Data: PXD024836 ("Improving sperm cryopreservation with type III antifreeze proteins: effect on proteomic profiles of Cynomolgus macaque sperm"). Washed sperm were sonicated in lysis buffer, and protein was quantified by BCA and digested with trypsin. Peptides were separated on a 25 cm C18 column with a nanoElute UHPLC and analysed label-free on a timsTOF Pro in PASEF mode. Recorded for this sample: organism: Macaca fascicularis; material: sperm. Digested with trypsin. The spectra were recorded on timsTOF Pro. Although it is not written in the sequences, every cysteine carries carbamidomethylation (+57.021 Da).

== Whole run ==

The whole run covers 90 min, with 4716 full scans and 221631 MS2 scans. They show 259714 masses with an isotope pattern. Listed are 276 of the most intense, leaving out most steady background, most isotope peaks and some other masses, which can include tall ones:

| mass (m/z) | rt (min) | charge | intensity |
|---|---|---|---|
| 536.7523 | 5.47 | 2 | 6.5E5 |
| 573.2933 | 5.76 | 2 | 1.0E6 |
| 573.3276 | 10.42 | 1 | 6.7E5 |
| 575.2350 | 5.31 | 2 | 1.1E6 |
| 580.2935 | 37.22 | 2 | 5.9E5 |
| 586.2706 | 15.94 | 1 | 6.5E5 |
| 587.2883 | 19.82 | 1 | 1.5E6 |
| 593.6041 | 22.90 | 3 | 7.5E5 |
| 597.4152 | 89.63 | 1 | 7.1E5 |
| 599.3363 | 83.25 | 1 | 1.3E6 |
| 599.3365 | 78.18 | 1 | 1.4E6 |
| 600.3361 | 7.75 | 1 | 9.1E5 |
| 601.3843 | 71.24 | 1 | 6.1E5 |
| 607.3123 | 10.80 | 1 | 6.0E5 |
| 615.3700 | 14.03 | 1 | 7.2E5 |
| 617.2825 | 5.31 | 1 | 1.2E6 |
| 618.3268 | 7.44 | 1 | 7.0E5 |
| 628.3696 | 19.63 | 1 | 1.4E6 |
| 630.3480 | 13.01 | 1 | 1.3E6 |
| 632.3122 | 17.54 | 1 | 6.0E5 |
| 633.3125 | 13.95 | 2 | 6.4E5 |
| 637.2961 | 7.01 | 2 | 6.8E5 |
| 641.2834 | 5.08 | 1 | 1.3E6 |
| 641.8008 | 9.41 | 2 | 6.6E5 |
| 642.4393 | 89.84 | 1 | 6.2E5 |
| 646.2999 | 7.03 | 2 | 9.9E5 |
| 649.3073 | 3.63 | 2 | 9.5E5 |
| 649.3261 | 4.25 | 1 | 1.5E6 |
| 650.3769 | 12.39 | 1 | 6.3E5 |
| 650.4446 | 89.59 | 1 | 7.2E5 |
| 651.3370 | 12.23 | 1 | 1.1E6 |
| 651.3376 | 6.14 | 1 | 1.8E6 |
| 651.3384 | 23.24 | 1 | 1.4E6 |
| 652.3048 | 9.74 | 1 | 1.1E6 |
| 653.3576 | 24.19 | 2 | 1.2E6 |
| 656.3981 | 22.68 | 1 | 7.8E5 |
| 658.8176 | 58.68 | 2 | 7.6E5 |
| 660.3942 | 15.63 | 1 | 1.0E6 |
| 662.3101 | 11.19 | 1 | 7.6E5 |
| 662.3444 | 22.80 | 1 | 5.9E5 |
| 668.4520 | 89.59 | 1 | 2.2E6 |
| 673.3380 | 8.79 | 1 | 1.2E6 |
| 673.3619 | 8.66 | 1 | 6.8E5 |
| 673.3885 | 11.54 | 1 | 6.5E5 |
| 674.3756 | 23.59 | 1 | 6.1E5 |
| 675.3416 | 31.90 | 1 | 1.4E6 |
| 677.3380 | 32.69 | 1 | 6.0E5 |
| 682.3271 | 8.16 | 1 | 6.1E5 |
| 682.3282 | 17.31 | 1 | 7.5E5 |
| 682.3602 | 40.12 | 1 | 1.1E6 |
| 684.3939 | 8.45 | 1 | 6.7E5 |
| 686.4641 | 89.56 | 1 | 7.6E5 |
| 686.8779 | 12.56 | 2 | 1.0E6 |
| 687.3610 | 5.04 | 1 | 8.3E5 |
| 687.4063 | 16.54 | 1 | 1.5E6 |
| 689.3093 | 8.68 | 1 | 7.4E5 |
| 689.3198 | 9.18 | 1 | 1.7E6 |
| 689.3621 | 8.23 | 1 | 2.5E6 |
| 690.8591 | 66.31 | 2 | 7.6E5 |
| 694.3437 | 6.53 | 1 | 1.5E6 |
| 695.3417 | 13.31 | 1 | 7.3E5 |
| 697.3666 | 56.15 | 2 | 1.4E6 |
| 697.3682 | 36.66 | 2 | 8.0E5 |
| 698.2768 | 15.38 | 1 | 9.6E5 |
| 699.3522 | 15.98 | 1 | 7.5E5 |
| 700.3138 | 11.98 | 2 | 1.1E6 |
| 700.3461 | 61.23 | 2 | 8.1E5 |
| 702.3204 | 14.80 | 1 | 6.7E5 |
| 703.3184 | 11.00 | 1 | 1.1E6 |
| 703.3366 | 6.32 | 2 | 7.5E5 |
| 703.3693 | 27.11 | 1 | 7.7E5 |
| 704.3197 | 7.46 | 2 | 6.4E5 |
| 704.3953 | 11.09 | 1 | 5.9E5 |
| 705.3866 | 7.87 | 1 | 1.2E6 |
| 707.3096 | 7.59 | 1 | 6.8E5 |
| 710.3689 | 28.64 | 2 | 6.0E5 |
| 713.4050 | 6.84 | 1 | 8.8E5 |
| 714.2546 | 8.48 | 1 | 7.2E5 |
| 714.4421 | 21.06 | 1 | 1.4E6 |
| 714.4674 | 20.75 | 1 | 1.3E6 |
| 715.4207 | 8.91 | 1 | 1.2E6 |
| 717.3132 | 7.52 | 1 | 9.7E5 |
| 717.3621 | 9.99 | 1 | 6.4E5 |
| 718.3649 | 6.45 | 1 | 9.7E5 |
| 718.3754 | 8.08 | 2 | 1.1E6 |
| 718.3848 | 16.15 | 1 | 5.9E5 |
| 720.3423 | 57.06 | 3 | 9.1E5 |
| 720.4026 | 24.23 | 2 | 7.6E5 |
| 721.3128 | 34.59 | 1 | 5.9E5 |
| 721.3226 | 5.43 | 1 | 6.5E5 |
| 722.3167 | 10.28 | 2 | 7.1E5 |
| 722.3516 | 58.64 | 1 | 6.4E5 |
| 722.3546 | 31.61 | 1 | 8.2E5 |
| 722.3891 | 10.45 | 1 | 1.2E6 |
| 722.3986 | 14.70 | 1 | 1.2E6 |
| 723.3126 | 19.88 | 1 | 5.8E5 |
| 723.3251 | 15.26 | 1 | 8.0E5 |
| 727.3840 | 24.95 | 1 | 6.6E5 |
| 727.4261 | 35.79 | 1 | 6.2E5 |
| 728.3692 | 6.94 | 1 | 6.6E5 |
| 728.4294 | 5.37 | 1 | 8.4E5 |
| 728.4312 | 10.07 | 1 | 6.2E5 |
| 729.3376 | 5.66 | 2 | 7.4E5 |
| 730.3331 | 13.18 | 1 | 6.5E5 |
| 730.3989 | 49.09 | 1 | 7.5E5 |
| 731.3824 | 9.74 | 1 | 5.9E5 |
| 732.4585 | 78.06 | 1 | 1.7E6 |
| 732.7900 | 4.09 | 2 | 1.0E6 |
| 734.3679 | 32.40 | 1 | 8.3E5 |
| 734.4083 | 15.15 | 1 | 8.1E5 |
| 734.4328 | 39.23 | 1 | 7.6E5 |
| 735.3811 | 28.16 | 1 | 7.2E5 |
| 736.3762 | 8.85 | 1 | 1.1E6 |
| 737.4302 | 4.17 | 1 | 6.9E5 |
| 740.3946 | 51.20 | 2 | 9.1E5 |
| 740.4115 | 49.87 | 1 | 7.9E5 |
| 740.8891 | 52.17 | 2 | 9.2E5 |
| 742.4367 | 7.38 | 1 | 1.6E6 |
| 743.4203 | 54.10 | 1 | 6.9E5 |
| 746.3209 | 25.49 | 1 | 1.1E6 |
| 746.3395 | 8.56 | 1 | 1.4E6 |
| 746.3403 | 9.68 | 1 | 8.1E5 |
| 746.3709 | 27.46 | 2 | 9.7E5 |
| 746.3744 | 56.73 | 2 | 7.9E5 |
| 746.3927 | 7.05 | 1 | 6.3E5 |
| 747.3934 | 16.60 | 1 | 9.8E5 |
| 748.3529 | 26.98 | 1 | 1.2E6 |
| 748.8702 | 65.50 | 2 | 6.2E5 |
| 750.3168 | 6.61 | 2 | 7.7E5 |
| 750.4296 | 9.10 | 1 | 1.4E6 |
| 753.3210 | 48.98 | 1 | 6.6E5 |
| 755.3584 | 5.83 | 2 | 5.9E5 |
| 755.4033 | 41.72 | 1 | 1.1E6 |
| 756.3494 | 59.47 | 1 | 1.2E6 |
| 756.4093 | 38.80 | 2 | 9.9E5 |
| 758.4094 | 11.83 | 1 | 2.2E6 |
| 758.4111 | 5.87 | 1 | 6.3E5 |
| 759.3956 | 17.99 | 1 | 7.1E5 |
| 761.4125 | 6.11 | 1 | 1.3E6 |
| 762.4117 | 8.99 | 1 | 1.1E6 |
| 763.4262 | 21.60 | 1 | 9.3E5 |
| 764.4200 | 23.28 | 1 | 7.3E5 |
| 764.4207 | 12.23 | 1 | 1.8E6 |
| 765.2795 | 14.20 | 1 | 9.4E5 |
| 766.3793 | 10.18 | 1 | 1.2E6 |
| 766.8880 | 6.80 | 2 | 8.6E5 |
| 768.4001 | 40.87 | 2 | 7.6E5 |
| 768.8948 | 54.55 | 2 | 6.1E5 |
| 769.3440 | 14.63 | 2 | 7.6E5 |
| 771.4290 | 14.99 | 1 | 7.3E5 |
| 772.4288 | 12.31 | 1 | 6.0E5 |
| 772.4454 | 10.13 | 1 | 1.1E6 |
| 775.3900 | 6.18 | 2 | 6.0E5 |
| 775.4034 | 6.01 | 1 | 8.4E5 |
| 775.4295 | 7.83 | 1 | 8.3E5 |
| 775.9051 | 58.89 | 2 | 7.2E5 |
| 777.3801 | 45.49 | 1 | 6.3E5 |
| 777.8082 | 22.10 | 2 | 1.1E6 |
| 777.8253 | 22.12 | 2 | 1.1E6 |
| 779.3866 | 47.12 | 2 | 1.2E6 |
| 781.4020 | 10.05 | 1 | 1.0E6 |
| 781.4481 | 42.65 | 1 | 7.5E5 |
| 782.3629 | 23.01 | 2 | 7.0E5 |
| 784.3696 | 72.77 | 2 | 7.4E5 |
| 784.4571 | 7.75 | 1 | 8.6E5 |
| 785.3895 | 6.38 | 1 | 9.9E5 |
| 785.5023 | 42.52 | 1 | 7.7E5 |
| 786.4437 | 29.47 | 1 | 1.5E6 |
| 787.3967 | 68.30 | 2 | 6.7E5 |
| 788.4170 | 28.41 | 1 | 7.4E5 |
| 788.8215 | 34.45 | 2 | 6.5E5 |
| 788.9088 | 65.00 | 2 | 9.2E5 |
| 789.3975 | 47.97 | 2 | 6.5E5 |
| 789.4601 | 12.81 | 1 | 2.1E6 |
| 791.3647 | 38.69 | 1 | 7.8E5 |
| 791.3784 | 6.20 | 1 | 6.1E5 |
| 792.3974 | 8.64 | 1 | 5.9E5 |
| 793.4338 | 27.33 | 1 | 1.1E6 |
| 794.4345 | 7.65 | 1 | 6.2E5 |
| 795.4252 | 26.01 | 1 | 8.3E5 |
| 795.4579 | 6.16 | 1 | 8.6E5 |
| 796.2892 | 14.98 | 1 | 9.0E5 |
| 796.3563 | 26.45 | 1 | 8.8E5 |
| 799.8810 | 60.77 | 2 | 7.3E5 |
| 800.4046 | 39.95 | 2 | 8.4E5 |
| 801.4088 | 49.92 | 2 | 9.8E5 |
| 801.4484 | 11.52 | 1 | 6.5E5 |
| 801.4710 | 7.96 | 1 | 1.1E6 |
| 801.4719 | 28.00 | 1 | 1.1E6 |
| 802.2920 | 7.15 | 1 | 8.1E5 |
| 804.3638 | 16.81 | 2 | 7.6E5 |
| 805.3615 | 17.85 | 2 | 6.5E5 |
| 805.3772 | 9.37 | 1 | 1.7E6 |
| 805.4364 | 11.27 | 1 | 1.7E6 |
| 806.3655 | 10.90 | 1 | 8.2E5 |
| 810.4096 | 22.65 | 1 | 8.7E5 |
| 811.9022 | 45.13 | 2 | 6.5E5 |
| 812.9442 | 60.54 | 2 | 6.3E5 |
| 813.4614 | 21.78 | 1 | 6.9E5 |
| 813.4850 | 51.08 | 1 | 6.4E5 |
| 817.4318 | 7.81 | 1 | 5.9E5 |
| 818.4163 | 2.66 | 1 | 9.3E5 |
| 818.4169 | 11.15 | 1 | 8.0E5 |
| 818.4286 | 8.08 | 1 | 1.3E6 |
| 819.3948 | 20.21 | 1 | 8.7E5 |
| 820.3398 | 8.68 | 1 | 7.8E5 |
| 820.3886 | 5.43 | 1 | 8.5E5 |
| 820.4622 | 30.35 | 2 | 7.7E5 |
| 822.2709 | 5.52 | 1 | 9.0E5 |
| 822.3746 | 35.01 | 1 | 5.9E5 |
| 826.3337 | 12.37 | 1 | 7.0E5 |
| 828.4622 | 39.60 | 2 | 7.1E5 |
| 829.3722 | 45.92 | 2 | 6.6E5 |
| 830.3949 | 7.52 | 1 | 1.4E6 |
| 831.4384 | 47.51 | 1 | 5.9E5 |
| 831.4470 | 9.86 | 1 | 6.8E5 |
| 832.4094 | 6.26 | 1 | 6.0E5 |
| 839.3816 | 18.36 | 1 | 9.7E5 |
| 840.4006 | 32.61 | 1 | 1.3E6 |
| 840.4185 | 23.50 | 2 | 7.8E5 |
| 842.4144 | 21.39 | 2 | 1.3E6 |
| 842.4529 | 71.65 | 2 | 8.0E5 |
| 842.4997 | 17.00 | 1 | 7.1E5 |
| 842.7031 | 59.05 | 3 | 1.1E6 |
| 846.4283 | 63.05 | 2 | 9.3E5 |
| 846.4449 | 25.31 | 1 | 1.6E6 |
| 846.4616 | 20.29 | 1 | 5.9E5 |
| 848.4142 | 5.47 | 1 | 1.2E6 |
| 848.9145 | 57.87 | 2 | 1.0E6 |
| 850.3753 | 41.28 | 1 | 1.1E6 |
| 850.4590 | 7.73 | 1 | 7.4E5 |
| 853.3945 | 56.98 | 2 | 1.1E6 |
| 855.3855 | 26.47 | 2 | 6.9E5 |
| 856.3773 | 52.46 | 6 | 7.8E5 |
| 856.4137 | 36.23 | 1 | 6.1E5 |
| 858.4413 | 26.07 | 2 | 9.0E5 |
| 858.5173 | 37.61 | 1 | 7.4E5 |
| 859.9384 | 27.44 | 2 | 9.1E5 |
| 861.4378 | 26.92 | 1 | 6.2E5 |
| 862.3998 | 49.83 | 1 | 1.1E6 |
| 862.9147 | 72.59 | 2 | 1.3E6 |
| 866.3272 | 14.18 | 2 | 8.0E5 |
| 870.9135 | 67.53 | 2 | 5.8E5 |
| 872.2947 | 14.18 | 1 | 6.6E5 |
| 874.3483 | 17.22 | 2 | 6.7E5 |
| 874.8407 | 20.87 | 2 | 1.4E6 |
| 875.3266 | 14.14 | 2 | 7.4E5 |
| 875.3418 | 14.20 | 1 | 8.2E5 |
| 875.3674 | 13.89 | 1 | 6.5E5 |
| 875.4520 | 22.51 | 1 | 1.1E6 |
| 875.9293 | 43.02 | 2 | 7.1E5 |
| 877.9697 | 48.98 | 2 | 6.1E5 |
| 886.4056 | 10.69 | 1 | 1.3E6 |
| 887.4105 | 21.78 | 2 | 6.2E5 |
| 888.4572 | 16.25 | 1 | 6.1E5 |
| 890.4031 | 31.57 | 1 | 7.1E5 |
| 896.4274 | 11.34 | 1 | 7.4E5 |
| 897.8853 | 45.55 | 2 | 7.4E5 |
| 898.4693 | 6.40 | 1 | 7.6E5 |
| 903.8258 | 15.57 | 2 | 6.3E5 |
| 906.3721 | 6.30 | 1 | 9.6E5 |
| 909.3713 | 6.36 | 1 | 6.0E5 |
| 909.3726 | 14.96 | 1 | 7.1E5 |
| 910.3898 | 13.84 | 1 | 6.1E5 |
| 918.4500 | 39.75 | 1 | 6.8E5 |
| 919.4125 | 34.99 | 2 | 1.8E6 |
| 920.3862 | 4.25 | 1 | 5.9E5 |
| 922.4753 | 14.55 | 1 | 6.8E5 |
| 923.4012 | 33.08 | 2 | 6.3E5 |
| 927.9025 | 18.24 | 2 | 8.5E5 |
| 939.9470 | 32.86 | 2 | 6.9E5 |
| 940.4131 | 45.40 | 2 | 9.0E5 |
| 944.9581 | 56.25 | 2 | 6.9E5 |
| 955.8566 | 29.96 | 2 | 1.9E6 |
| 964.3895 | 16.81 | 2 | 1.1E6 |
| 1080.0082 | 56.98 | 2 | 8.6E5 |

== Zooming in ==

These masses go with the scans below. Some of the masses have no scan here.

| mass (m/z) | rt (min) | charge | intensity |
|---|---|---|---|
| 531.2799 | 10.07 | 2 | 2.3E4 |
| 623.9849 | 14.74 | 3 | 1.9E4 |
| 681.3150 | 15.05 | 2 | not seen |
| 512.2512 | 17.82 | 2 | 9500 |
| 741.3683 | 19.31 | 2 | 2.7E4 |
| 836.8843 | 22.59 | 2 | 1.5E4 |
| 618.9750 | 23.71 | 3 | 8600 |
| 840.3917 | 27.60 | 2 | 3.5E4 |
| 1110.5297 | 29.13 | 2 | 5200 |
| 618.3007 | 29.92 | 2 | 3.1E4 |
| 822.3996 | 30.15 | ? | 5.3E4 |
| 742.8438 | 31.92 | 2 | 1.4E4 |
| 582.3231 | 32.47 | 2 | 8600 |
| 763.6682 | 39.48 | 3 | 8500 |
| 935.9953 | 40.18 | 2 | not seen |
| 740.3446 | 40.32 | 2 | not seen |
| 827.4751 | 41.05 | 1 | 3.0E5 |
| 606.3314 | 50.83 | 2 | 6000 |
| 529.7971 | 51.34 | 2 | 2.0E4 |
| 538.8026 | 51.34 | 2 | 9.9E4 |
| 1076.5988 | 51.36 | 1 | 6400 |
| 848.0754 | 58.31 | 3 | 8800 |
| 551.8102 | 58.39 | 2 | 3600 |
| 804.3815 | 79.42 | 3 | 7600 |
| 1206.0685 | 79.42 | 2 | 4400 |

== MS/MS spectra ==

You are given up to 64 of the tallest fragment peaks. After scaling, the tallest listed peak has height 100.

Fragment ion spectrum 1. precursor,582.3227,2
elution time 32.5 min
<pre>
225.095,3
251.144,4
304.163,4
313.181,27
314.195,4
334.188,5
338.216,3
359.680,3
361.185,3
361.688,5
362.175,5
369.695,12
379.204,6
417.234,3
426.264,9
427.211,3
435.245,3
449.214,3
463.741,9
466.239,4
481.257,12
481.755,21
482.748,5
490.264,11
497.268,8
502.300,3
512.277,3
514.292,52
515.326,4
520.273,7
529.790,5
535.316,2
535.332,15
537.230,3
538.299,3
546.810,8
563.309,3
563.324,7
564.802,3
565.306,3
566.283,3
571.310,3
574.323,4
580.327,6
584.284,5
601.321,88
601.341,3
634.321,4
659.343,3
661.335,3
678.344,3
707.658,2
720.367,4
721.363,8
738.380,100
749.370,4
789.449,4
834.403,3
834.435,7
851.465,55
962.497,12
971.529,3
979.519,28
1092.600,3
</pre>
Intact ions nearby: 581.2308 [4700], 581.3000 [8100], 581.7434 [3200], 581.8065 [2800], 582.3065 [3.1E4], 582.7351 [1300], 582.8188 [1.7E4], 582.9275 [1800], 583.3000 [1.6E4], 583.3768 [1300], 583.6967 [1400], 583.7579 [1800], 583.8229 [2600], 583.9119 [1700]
Peptide call: ALQLHSPIER
Conf.: 99%
Ions assigned:
mz,ion
225.095,int. HS
304.163,y2
313.181,b3
361.185,y6-NH3^2+
369.695,y6^2+
379.204,int. QLH
417.234,y7-H2O^2+
426.264,b4
427.211,int. SPIE
481.257,y8-H2O^2+
481.755,y8-NH3^2+
490.264,y8^2+
497.268,y4-NH3
514.292,y4
535.332,a5
538.299,y9-NH3^2+
546.810,y9^2+
563.324,b5
601.321,y5
720.367,y6-H2O
721.363,y6-NH3
738.380,y6
834.435,y7-NH3
851.465,y7
962.497,y8-NH3
971.529,b9-H2O
979.519,y8
1092.600,y9

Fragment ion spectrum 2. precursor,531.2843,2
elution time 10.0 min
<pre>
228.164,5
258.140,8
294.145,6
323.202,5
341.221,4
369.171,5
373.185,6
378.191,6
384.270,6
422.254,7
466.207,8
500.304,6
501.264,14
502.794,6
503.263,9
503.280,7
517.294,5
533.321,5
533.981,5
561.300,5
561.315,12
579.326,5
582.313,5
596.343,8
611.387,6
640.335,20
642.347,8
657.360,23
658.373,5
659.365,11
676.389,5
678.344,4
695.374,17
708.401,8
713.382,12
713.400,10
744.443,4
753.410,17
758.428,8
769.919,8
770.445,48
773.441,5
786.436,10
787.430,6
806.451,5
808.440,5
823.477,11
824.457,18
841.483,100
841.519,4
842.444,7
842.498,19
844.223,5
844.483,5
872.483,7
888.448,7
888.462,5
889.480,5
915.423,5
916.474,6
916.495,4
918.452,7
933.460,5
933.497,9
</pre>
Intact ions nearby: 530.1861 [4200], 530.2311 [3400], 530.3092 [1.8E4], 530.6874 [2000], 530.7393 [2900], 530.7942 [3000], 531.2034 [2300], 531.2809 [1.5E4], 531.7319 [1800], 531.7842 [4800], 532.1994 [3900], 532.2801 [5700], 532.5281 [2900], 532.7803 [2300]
Peptide call: GYALRPQEK
Conf.: 99%
Ions assigned:
mz,ion
258.140,y2-H2O
501.264,y4
561.315,b5
640.335,y5-NH3
657.360,y5
658.373,b6
753.410,y6-NH3
758.428,a7
770.445,y6
786.436,b7
823.477,y7-H2O
824.457,y7-NH3
841.483,y7

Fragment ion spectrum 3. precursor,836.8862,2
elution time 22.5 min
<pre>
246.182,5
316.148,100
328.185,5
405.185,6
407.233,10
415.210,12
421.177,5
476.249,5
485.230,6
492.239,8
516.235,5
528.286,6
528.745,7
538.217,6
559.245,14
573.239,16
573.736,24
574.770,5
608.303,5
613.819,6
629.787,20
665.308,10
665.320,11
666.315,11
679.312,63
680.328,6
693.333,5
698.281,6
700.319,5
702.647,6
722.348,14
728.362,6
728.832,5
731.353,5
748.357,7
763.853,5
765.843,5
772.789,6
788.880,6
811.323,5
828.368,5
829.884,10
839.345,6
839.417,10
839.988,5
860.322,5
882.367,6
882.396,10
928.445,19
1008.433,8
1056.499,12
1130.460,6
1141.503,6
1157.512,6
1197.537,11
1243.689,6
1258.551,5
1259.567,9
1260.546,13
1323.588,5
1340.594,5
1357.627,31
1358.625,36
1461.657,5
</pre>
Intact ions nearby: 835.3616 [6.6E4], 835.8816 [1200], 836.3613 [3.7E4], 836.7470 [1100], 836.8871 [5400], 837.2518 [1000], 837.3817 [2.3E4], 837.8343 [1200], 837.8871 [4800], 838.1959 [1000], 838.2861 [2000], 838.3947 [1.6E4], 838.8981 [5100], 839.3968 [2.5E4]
Peptide call: KEAFGSTDDGHLVPAE
Conf.: 70%
Could also be: something unlisted, probability 30%
Ions assigned:
mz,ion
316.148,y3
415.210,y4
476.249,b4
516.235,b5-NH3
573.239,b11^2+
629.787,b12^2+
679.312,b13^2+
763.853,y15-H2O^2+
828.368,precursor-NH3^2+
1008.433,b10
1197.537,y12
1258.551,b12
1340.594,b13-NH3
1357.627,b13
1358.625,b13 isotope

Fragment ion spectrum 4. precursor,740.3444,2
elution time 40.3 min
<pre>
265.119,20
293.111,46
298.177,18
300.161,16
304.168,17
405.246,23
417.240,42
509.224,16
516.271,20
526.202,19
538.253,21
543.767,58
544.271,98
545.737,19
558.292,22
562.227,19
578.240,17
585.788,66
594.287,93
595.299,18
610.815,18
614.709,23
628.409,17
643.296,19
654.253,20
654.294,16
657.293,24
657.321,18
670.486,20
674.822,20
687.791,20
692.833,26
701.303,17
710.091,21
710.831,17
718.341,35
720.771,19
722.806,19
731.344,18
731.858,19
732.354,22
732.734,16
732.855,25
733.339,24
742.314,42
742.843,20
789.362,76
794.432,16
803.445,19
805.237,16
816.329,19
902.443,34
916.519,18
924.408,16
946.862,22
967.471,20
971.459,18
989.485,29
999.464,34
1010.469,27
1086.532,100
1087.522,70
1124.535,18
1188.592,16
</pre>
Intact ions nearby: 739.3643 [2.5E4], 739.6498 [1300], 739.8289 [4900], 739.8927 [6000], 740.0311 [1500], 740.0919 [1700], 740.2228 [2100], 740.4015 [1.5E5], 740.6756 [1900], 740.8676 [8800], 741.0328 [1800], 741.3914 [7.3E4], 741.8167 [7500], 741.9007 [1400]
Peptide call: YETPSLEQDLER
Conf.: 99%
Ions assigned:
mz,ion
265.119,a2
293.111,b2
417.240,y3
543.767,y9^2+
578.240,b5
585.788,y10-NH3^2+
594.287,y10^2+
643.296,y5-NH3
731.344,precursor-H2O^2+
789.362,y6
902.443,y7
971.459,y8-H2O
989.485,y8
1086.532,y9

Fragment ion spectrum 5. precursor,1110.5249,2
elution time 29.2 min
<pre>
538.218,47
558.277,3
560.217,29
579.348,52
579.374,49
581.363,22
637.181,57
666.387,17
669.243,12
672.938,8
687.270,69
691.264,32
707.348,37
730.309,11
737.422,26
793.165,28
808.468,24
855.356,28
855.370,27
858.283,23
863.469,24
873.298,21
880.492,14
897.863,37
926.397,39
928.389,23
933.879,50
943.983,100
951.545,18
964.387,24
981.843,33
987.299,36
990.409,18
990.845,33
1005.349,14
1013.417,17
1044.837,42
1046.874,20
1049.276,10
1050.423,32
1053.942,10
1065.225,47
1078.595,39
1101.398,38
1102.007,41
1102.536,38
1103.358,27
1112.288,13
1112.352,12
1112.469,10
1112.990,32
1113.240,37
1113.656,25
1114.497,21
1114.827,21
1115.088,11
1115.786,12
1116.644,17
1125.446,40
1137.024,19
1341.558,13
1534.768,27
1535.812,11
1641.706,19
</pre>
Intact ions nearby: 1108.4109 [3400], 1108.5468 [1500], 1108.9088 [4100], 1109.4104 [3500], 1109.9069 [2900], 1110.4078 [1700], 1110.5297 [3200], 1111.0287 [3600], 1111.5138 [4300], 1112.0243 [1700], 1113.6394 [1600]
Peptide call: MSDPQQPAASEGAAAAASPPPLR
Conf.: 99%
Ions assigned:
mz,ion
579.348,y5
666.387,y6
687.270,b6
737.422,y7
808.468,y8
855.370,b8
926.397,b9
943.983,y20^2+
1013.417,b10
1078.595,y12
1102.007,precursor-NH3^2+
1125.446,b11-NH3
1341.558,b14
1641.706,b18

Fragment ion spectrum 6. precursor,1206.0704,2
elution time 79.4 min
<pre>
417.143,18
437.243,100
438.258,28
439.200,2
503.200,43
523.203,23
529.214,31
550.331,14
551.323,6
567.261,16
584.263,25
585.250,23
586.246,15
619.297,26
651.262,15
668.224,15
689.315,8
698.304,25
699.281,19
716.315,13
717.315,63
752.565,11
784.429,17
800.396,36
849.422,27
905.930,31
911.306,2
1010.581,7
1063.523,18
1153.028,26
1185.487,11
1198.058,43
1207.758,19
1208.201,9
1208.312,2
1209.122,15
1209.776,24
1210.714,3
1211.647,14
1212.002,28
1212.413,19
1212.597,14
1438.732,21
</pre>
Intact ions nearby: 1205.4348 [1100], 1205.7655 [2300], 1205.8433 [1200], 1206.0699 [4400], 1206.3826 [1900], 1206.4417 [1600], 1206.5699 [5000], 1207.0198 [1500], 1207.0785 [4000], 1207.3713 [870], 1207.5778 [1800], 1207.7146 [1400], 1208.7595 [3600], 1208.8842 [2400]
Peptide call: ATENSVNPCPDDTLISFLPLAH
Conf.: 90%
Ions assigned:
mz,ion
437.243,y4
503.200,b5
550.331,y5
584.263,b6-H2O
585.250,b6-NH3
698.304,b7-H2O
699.281,b7-NH3
716.315,b7
784.429,y7
1010.581,y9
1185.487,b11
1438.732,y13

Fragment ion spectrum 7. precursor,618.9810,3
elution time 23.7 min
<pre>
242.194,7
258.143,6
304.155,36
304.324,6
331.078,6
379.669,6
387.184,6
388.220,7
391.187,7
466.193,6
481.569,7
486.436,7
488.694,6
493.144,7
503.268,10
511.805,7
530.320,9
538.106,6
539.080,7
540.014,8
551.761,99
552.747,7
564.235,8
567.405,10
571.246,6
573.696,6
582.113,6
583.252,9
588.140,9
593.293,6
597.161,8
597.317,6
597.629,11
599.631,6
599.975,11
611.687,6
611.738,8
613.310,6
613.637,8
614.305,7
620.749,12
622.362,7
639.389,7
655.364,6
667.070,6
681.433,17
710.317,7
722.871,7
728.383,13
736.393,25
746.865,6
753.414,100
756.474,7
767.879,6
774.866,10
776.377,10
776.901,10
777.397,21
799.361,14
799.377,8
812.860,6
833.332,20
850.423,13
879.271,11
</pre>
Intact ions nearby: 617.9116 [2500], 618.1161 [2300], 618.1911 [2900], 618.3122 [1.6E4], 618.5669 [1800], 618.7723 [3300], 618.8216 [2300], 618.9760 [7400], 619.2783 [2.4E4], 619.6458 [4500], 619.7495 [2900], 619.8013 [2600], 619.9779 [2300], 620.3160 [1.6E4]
Peptide call: no confident match

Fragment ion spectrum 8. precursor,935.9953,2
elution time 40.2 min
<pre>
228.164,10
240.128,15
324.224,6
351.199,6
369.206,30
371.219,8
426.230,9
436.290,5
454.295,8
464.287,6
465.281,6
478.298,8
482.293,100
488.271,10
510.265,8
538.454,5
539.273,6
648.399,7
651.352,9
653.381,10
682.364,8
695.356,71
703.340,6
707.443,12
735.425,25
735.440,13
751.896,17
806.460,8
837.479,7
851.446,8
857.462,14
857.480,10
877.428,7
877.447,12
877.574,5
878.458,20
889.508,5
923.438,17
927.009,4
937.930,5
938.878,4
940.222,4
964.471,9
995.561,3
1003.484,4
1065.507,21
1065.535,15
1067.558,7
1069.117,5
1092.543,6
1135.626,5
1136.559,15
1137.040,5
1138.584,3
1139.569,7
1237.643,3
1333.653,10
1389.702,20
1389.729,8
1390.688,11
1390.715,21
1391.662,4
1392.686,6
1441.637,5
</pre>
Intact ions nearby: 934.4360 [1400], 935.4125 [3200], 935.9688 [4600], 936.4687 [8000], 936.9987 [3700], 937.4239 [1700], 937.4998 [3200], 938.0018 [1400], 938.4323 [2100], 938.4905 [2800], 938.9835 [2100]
Peptide call: SAPILPGVATSPELPEHR
Conf.: 90%
Ions assigned:
mz,ion
324.224,int. PIL
351.199,b4-H2O
369.206,b4
426.230,int. PGVAT
464.287,b5-H2O
478.298,int. PILPG
482.293,b5
651.352,y5
695.356,y13^2+
703.340,int. PELPEH
707.443,a8
735.440,b8
751.896,y14^2+
877.447,y7
889.508,b10-H2O
964.471,y8
1136.559,y10
1389.702,y13
1390.715,y13 isotope

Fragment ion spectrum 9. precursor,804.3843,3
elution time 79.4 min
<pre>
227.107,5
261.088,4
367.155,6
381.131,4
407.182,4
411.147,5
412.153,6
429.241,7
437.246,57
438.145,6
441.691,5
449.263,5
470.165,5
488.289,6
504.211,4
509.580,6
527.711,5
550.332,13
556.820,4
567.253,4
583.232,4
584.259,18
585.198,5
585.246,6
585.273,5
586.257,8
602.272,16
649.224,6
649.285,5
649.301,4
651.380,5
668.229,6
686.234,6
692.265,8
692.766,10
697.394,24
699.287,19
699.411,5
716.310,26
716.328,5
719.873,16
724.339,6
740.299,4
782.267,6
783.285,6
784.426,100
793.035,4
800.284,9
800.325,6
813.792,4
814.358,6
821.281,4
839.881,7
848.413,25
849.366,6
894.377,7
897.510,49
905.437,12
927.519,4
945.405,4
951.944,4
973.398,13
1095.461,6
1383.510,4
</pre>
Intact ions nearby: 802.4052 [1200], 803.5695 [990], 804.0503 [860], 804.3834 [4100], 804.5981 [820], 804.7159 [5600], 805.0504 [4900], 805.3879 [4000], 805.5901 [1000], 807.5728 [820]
The same neutral mass as scan 6, in a different charge state and at about the same time. The peaks in common include scan 6's b7, y4, y5 and y7.
Peptide call: ATENSVNPCPDDTLISFLPLAH
Conf.: 90%
Ions assigned:
mz,ion
227.107,y2
437.246,y4
449.263,y8^2+
470.165,int. PCPD
550.332,y5
584.259,b6-H2O
585.246,b6-NH3
602.272,b6
686.234,int. PCPDDT
697.394,y6
699.287,b7-NH3
716.310,b7
719.873,y13^2+
784.426,y7
848.413,y15^2+
897.510,y8
905.437,y16^2+
945.405,a9
973.398,b9

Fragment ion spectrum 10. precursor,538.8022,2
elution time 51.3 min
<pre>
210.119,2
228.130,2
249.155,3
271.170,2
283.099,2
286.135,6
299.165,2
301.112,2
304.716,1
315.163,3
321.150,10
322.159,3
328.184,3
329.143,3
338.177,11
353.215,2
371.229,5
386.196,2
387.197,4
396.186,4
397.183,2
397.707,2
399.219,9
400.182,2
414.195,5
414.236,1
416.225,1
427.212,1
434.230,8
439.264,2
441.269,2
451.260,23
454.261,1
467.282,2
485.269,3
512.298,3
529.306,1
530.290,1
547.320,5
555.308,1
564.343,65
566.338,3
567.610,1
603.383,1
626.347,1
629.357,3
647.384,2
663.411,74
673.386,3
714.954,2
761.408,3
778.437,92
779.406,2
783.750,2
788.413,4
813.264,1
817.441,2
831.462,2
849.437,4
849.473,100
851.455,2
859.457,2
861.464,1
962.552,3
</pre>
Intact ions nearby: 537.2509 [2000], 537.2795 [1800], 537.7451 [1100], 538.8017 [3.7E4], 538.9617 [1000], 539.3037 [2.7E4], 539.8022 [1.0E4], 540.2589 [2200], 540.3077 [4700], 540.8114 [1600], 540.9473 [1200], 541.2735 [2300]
Peptide call: GGIADVLLYR
Conf.: 99%
Ions assigned:
mz,ion
210.119,b3-H2O
228.130,b3
286.135,int. ADV
299.165,b4
321.150,y2-NH3
328.184,int. DVL
338.177,y2
386.196,a5
396.186,b5-H2O
399.219,int. IADV
414.195,b5
434.230,y3-NH3
441.269,int. DVLL
451.260,y3
530.290,precursor-NH3^2+
547.320,y4-NH3
564.343,y4
626.347,b7
663.411,y5
761.408,y6-NH3
778.437,y6
831.462,y7-H2O
849.473,y7
962.552,y8

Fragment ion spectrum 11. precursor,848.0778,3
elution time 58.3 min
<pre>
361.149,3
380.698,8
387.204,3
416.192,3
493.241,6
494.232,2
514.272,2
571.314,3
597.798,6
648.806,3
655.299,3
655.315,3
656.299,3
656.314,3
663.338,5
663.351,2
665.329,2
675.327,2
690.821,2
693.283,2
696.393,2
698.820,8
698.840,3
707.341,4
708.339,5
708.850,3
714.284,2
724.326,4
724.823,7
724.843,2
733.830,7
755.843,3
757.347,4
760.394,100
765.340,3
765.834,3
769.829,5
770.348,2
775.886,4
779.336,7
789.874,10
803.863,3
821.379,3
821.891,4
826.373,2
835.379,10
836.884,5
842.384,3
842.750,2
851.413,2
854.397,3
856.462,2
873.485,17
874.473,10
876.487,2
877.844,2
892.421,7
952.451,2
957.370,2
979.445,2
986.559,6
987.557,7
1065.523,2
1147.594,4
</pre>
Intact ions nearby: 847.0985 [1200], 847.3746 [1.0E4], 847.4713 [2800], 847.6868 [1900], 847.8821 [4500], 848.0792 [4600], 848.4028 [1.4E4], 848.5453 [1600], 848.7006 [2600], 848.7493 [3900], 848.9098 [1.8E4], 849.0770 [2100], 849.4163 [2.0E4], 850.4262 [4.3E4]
Peptide call: VGVCALHGGTLEDSCLLPGLAMSGK
Conf.: 90%
Ions assigned:
mz,ion
361.149,int. SCL
380.698,y8^2+
387.204,int. CLL
416.192,b4
493.241,y5
597.798,b12^2+
655.315,b13^2+
663.351,y7
698.820,b14^2+
760.394,y8
769.829,b15-H2O^2+
826.373,b16-H2O^2+
835.379,b16^2+
851.413,b9
856.462,y9-NH3
873.485,y9
952.451,b10
986.559,y10
1065.523,b11

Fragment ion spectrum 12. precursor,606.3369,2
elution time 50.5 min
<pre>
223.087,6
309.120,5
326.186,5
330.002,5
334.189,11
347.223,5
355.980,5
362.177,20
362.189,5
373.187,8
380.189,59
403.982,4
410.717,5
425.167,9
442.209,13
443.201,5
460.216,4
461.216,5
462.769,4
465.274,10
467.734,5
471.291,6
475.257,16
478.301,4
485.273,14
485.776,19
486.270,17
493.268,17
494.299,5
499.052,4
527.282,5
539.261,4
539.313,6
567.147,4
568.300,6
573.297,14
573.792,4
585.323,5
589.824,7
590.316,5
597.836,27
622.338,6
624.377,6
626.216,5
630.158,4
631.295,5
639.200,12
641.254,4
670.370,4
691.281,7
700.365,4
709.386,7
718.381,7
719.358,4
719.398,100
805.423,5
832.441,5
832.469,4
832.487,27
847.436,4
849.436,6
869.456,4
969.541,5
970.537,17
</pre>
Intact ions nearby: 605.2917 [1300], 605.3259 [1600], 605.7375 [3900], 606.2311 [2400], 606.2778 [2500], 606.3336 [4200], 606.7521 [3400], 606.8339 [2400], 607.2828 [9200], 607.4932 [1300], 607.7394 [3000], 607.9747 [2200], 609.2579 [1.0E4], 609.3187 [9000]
Peptide call: EIHLPQFSLK
Conf.: 99%
Ions assigned:
mz,ion
347.223,y3
362.177,b3-H2O
380.189,b3
460.216,int. PQFS
465.274,a4
467.734,b8-H2O^2+
475.257,b4-H2O
485.273,y8^2+
486.270,int. LPQF
493.268,b4
494.299,y4
573.297,int. PQFSL
590.316,b5
622.338,y5
700.365,b6-H2O
718.381,b6
719.398,y6
832.487,y7
847.436,b7-H2O
969.541,y8

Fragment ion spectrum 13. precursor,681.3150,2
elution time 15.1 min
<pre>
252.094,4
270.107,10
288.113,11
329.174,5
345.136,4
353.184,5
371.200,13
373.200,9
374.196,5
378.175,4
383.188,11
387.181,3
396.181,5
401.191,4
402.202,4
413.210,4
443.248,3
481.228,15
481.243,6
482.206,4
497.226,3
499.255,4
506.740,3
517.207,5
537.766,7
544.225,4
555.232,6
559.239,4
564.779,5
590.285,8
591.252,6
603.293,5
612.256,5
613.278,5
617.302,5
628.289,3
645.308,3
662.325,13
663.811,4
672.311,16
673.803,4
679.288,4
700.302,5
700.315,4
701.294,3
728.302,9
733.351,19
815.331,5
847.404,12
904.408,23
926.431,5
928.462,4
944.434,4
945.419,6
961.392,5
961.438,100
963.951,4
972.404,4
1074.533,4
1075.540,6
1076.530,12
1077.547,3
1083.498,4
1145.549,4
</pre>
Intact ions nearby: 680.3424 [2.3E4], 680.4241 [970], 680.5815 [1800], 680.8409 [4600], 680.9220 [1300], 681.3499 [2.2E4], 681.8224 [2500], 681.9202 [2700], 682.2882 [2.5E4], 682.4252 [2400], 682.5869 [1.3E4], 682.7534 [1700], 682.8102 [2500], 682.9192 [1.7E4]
Peptide call: MATPGQNMELNR
Conf.: 50%
Could also be: something unlisted, probability 50%
Ions assigned:
mz,ion
401.191,b4
481.228,y8^2+
645.308,y5-NH3
662.325,y5
672.311,precursor-H2O^2+
700.315,b7
944.434,y8-NH3
961.438,y8

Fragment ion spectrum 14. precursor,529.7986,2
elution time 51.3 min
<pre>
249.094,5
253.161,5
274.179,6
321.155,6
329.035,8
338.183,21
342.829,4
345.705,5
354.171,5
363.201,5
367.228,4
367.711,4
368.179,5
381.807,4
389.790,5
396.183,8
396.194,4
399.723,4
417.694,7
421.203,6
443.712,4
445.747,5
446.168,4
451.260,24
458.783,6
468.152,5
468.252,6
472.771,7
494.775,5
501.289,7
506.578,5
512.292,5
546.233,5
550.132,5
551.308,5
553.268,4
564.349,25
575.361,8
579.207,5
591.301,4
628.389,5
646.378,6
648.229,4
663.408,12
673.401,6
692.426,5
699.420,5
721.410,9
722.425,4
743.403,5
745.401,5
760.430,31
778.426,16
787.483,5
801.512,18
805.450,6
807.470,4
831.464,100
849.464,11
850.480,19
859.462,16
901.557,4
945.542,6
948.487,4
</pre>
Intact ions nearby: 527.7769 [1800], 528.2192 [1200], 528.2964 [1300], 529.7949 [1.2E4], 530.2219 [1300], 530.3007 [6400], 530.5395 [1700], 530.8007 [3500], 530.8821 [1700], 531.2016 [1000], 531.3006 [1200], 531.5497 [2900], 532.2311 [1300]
Compared with scan 10, the neutral mass is about 18.01 Da lighter. Shared peaks include scan 10's y2, y3, y4 and y5. Shifted by that mass: scan 10's b5 to 396.183, y6 to 760.430, y7 to 831.464.
Peptide call: GGIAD[Dehydrated]VLLYR
Conf.: 90%
Ions assigned:
mz,ion
321.155,y2-NH3
338.183,y2
396.183,b5
451.260,y3
472.771,y8^2+
501.289,y9^2+
564.349,y4
646.378,y5-NH3
663.408,y5
721.410,b8
743.403,y6-NH3
760.430,y6
831.464,y7

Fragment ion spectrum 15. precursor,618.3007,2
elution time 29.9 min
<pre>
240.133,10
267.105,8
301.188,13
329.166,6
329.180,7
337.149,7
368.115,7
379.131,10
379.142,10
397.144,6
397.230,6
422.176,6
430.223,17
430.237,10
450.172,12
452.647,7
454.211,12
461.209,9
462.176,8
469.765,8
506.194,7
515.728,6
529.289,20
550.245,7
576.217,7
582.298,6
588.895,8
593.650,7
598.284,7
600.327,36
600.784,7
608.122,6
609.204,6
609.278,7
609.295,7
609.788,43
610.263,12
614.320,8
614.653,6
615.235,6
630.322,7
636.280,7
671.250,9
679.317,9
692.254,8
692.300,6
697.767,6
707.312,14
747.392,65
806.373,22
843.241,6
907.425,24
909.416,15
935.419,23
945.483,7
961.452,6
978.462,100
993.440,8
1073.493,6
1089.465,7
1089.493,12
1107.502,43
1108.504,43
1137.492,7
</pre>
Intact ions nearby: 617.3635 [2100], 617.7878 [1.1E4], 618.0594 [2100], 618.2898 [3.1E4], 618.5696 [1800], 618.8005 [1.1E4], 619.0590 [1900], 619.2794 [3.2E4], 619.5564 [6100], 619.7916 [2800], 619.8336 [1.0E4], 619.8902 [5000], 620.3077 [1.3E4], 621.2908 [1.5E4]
Peptide call: KEACFAVEGPK
Conf.: 99%
Ions assigned:
mz,ion
240.133,b2-H2O
301.188,y3
329.180,b3
379.142,int. ACF
430.223,y4
454.211,y8^2+
529.289,y5
600.327,y6
609.295,precursor-H2O^2+
609.788,precursor-NH3^2+
636.280,b5
679.317,a6
707.312,b6
747.392,y7
806.373,b7
907.425,y8
935.419,b8
961.452,y9-NH3
978.462,y9
1089.493,b10
1107.502,y10
1108.504,y10 isotope

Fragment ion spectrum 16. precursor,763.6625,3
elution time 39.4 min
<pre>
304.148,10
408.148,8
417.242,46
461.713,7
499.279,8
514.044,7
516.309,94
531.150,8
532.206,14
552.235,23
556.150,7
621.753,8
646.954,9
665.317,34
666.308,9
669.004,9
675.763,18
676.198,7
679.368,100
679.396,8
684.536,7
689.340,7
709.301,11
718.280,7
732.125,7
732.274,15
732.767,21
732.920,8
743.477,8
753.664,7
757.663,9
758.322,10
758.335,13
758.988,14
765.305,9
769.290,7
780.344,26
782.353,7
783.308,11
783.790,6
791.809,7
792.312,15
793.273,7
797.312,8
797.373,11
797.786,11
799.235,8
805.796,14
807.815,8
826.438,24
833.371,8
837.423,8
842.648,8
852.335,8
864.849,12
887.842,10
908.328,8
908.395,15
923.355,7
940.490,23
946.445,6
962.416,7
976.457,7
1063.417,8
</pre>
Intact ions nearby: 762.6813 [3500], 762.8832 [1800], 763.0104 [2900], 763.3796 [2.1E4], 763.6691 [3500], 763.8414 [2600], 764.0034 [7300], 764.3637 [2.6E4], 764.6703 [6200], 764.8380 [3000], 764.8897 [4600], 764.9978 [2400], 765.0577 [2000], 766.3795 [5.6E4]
Peptide call: ADEHVIDQGDD[Dehydrated]GDNFYVIER
Conf.: 15%
Could also be: ADEHVIDQGDDGD[Dehydrated]NFYVIER, probability 15%; ADEHVIDQGD[Dehydrated]DGDNFYVIER, probability 10%; something unlisted, probability 60%
Localization is not certain.
Ions assigned for the first candidate:
mz,ion
417.242,y3
499.279,y4-NH3
516.309,y4
532.206,b10-NH3^2+
552.235,b5
665.317,b6
679.368,y5
732.274,b14^2+
757.663,precursor-H2O^3+
780.344,b7
797.312,b15-NH3^2+
826.438,y6
908.395,b8
940.490,y7
1063.417,b10-NH3

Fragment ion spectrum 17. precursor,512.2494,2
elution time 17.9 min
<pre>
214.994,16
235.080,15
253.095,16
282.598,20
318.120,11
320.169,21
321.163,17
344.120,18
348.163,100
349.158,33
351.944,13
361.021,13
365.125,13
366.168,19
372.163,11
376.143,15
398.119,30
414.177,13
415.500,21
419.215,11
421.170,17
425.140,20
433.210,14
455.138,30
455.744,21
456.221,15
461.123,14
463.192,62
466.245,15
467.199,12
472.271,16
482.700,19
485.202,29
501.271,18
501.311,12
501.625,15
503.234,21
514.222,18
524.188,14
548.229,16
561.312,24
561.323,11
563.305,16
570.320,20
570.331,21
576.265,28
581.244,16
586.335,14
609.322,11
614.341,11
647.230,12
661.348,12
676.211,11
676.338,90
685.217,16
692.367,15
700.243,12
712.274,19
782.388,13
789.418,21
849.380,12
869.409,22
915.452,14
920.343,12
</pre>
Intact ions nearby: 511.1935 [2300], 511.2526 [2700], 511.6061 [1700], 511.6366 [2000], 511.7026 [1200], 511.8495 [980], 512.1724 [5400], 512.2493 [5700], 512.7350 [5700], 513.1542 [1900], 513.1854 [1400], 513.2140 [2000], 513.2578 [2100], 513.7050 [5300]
Peptide call: HD[Dehydrated]LDLICR
Conf.: 90%
Ions assigned:
mz,ion
235.080,b2
318.120,y2-NH3
320.169,a3
348.163,b3
463.192,b4
561.323,y4
576.265,b5
676.338,y5
789.418,y6
849.380,b7
869.409,y7-NH3

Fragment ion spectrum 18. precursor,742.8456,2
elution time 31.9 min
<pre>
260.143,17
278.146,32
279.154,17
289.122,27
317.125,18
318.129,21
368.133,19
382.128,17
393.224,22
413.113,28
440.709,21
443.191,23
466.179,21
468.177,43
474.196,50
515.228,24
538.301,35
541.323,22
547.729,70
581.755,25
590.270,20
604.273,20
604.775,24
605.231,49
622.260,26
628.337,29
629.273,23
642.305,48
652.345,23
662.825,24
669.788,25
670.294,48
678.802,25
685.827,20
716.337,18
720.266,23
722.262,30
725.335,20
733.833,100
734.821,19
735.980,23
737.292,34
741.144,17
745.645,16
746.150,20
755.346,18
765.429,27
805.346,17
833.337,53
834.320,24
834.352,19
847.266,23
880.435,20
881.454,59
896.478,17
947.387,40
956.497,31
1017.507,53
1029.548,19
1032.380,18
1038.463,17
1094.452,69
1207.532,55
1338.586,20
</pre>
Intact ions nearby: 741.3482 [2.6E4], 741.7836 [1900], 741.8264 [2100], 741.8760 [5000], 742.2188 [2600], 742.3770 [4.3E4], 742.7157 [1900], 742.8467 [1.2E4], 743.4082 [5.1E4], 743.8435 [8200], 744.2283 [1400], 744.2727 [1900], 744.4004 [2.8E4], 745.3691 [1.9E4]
Peptide call: GGSHEHDINFLMK
Conf.: 99%
Ions assigned:
mz,ion
278.146,y2
382.128,int. EHD
468.177,b5
474.196,b9^2+
538.301,y4
547.729,b10^2+
604.273,b11^2+
604.775,b11^2+ isotope
605.231,b6
642.305,y10^2+
652.345,y5
669.788,b12^2+
685.827,y11^2+
720.266,b7
733.833,precursor-H2O^2+
765.429,y6
805.346,a8
833.337,b8
880.435,y7
947.387,b9
1017.507,y8
1094.452,b10
1207.532,b11
1338.586,b12

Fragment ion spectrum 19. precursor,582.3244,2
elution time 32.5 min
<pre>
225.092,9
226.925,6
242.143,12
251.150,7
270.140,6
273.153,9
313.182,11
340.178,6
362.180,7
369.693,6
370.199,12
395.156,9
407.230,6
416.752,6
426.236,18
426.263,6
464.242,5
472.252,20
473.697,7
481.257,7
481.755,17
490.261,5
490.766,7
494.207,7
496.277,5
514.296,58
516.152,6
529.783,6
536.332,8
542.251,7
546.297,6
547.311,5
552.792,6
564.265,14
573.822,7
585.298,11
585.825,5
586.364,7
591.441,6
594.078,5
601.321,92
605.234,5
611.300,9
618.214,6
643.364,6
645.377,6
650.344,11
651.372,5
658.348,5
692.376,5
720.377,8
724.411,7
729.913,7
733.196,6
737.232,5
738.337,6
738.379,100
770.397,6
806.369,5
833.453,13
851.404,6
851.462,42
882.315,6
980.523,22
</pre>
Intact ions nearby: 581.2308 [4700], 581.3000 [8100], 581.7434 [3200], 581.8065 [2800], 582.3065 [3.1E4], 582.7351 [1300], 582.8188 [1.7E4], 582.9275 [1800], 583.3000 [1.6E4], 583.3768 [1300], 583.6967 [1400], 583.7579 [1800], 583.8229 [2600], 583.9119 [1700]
Same precursor as scan 1 and at about the same time. The peaks in common include that scan's b3, b4, y4, y5, y6, y6^2+, y7 and y8^2+.
Peptide call: ALQLHSPIER
Conf.: 99%
Ions assigned:
mz,ion
313.182,b3
340.178,int. PIE
369.693,y6^2+
426.236,y7^2+
426.263,b4
481.257,y8-H2O^2+
481.755,y8-NH3^2+
490.261,y8^2+
496.277,y4-H2O
514.296,y4
546.297,b5-NH3
601.321,y5
650.344,b6
738.379,y6
833.453,y7-H2O
851.462,y7

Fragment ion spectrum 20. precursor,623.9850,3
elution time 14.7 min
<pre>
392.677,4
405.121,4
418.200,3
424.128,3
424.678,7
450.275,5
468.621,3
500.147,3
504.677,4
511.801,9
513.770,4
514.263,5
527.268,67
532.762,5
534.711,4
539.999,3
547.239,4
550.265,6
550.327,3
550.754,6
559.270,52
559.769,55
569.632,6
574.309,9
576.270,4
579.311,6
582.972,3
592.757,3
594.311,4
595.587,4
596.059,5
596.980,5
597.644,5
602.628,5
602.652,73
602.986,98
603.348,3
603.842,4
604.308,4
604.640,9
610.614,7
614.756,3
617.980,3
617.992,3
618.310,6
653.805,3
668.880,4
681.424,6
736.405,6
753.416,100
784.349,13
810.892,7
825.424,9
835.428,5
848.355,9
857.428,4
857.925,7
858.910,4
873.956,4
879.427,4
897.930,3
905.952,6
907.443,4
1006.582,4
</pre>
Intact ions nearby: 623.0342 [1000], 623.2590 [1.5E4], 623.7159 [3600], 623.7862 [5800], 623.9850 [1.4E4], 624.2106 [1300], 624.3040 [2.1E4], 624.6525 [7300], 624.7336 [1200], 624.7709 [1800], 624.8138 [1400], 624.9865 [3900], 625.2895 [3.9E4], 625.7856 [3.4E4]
Peptide call: RPLTVADIRPGM[Oxidation]ENER
Conf.: 90%
Ions assigned:
mz,ion
392.677,y7-CH4SO^2+
418.200,y3
424.678,y7^2+
450.275,b4-H2O
511.801,b9^2+
527.268,y9-CH4SO^2+
547.239,y4
550.265,y9-H2O^2+
550.327,b5-NH3
550.754,y9-NH3^2+
559.270,y9^2+
559.769,y9^2+ isotope
602.652,precursor-CH4SO^3+
602.986,precursor-CH4SO^3+ isotope
617.992,precursor-H2O^3+
618.310,precursor-NH3^3+
736.405,b7-NH3
753.416,b7
784.349,y7-CH4SO
825.424,y15-CH4SO^2+
848.355,y7
857.428,y15^2+
857.925,y15^2+ isotope

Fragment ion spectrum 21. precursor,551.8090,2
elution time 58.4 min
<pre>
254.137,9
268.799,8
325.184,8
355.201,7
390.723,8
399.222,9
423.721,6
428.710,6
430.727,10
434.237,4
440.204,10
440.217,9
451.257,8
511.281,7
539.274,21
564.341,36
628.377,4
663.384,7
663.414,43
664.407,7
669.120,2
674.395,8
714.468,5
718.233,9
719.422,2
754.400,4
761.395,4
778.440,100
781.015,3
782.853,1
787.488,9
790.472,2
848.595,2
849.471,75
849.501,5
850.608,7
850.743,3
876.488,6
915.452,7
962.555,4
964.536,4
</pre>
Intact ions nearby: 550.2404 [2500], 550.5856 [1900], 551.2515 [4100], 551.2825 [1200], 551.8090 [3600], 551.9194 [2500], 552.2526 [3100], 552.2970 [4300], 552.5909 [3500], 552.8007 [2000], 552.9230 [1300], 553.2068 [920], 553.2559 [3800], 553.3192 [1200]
Against scan 10, this peptide measures about 26.01 Da heavier. The peaks in common include scan 10's y3, y4, y5, y6, y7 and y8. Shifted by that mass: that scan's b4 to 325.184, b5 to 440.217.
Peptide call: [Delta:H(2)C(2)]-GGIADVLLYR
Conf.: 85%
Could also be: something unlisted, probability 15%
Ions assigned:
mz,ion
325.184,b4
399.222,int. IADV
434.237,y3-NH3
440.217,b5
451.257,y3
511.281,a6
539.274,b6
564.341,y4
663.414,y5
778.440,y6
849.471,y7
962.555,y8

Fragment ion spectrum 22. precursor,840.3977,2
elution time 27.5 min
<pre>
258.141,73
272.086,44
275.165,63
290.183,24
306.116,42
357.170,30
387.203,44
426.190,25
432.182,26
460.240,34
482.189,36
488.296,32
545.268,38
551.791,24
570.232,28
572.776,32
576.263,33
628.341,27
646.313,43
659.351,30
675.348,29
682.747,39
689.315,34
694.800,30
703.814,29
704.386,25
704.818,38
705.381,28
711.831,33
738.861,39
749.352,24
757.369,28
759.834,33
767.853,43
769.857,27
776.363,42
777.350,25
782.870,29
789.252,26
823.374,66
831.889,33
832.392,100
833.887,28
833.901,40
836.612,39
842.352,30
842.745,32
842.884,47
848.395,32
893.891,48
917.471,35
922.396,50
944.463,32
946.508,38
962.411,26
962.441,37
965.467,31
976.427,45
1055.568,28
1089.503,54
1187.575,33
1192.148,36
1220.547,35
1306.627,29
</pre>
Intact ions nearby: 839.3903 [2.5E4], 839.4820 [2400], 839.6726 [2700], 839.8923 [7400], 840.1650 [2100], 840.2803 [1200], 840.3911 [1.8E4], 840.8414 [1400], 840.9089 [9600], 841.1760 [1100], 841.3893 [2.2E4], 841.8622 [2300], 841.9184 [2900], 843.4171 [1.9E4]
Peptide call: FAEDDRIELMNAQK
Conf.: 90%
Ions assigned:
mz,ion
258.141,y2-NH3
545.268,b9^2+
694.800,b12-NH3^2+
704.386,y6
831.889,precursor-NH3^2+
946.508,y8
976.427,b8
1089.503,b9
1220.547,b10

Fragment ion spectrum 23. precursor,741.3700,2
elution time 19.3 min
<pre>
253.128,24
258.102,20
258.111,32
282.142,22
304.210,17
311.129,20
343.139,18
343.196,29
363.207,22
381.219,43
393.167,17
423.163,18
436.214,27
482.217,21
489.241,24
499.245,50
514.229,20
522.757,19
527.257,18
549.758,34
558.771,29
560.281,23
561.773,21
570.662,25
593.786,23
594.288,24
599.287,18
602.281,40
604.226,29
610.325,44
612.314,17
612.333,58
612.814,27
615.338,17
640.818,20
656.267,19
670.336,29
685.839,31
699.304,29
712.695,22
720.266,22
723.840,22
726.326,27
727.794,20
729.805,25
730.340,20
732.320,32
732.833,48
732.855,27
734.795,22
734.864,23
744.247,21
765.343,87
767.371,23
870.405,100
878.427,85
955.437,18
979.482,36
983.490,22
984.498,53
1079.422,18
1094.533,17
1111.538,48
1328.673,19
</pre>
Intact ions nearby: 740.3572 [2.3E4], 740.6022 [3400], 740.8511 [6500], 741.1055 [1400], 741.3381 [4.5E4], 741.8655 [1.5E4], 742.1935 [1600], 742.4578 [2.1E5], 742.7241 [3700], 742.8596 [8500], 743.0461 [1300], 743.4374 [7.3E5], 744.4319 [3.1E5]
Peptide call: AADLQLEMTQKPH
Conf.: 99%
Ions assigned:
mz,ion
253.128,y2
258.111,b3
381.219,y3
482.217,b5-NH3
489.241,int. MTQK
499.245,b5
610.325,y5
612.333,b6
612.814,y10^2+
670.336,y11^2+
732.855,precursor-NH3^2+
870.405,y7
955.437,b9-H2O
983.490,y8
1094.533,y9-NH3
1111.538,y9

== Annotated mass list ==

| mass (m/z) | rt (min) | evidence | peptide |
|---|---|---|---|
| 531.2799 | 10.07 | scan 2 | GYALRPQEK |
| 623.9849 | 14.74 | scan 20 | RPLTVADIRPGM[Oxidation]ENER |
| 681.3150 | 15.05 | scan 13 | MATPGQNMELNR (only a guess) |
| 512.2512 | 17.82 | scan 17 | HD[Dehydrated]LDLICR |
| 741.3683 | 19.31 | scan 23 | AADLQLEMTQKPH |
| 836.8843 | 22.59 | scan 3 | KEAFGSTDDGHLVPAE (uncertain) |
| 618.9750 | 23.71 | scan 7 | unassigned |
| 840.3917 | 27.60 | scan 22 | FAEDDRIELMNAQK |
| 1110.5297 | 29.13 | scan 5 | MSDPQQPAASEGAAAAASPPPLR |
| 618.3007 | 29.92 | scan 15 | KEACFAVEGPK |
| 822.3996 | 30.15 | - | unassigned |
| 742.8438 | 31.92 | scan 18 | GGSHEHDINFLMK |
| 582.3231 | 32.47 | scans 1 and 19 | ALQLHSPIER |
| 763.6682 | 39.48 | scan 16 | ADEHVIDQGDD[Dehydrated]GDNFYVIER (only a guess) |
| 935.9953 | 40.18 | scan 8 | SAPILPGVATSPELPEHR |
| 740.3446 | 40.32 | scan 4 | YETPSLEQDLER |
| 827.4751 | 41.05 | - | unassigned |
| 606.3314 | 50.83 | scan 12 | EIHLPQFSLK |
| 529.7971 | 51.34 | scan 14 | GGIAD[Dehydrated]VLLYR |
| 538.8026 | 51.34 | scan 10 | GGIADVLLYR |
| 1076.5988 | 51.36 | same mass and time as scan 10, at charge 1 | GGIADVLLYR |
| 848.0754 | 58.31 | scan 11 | VGVCALHGGTLEDSCLLPGLAMSGK |
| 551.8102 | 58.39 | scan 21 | [Delta:H(2)C(2)]-GGIADVLLYR |
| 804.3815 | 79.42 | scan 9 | ATENSVNPCPDDTLISFLPLAH |
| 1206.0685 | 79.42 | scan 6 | ATENSVNPCPDDTLISFLPLAH |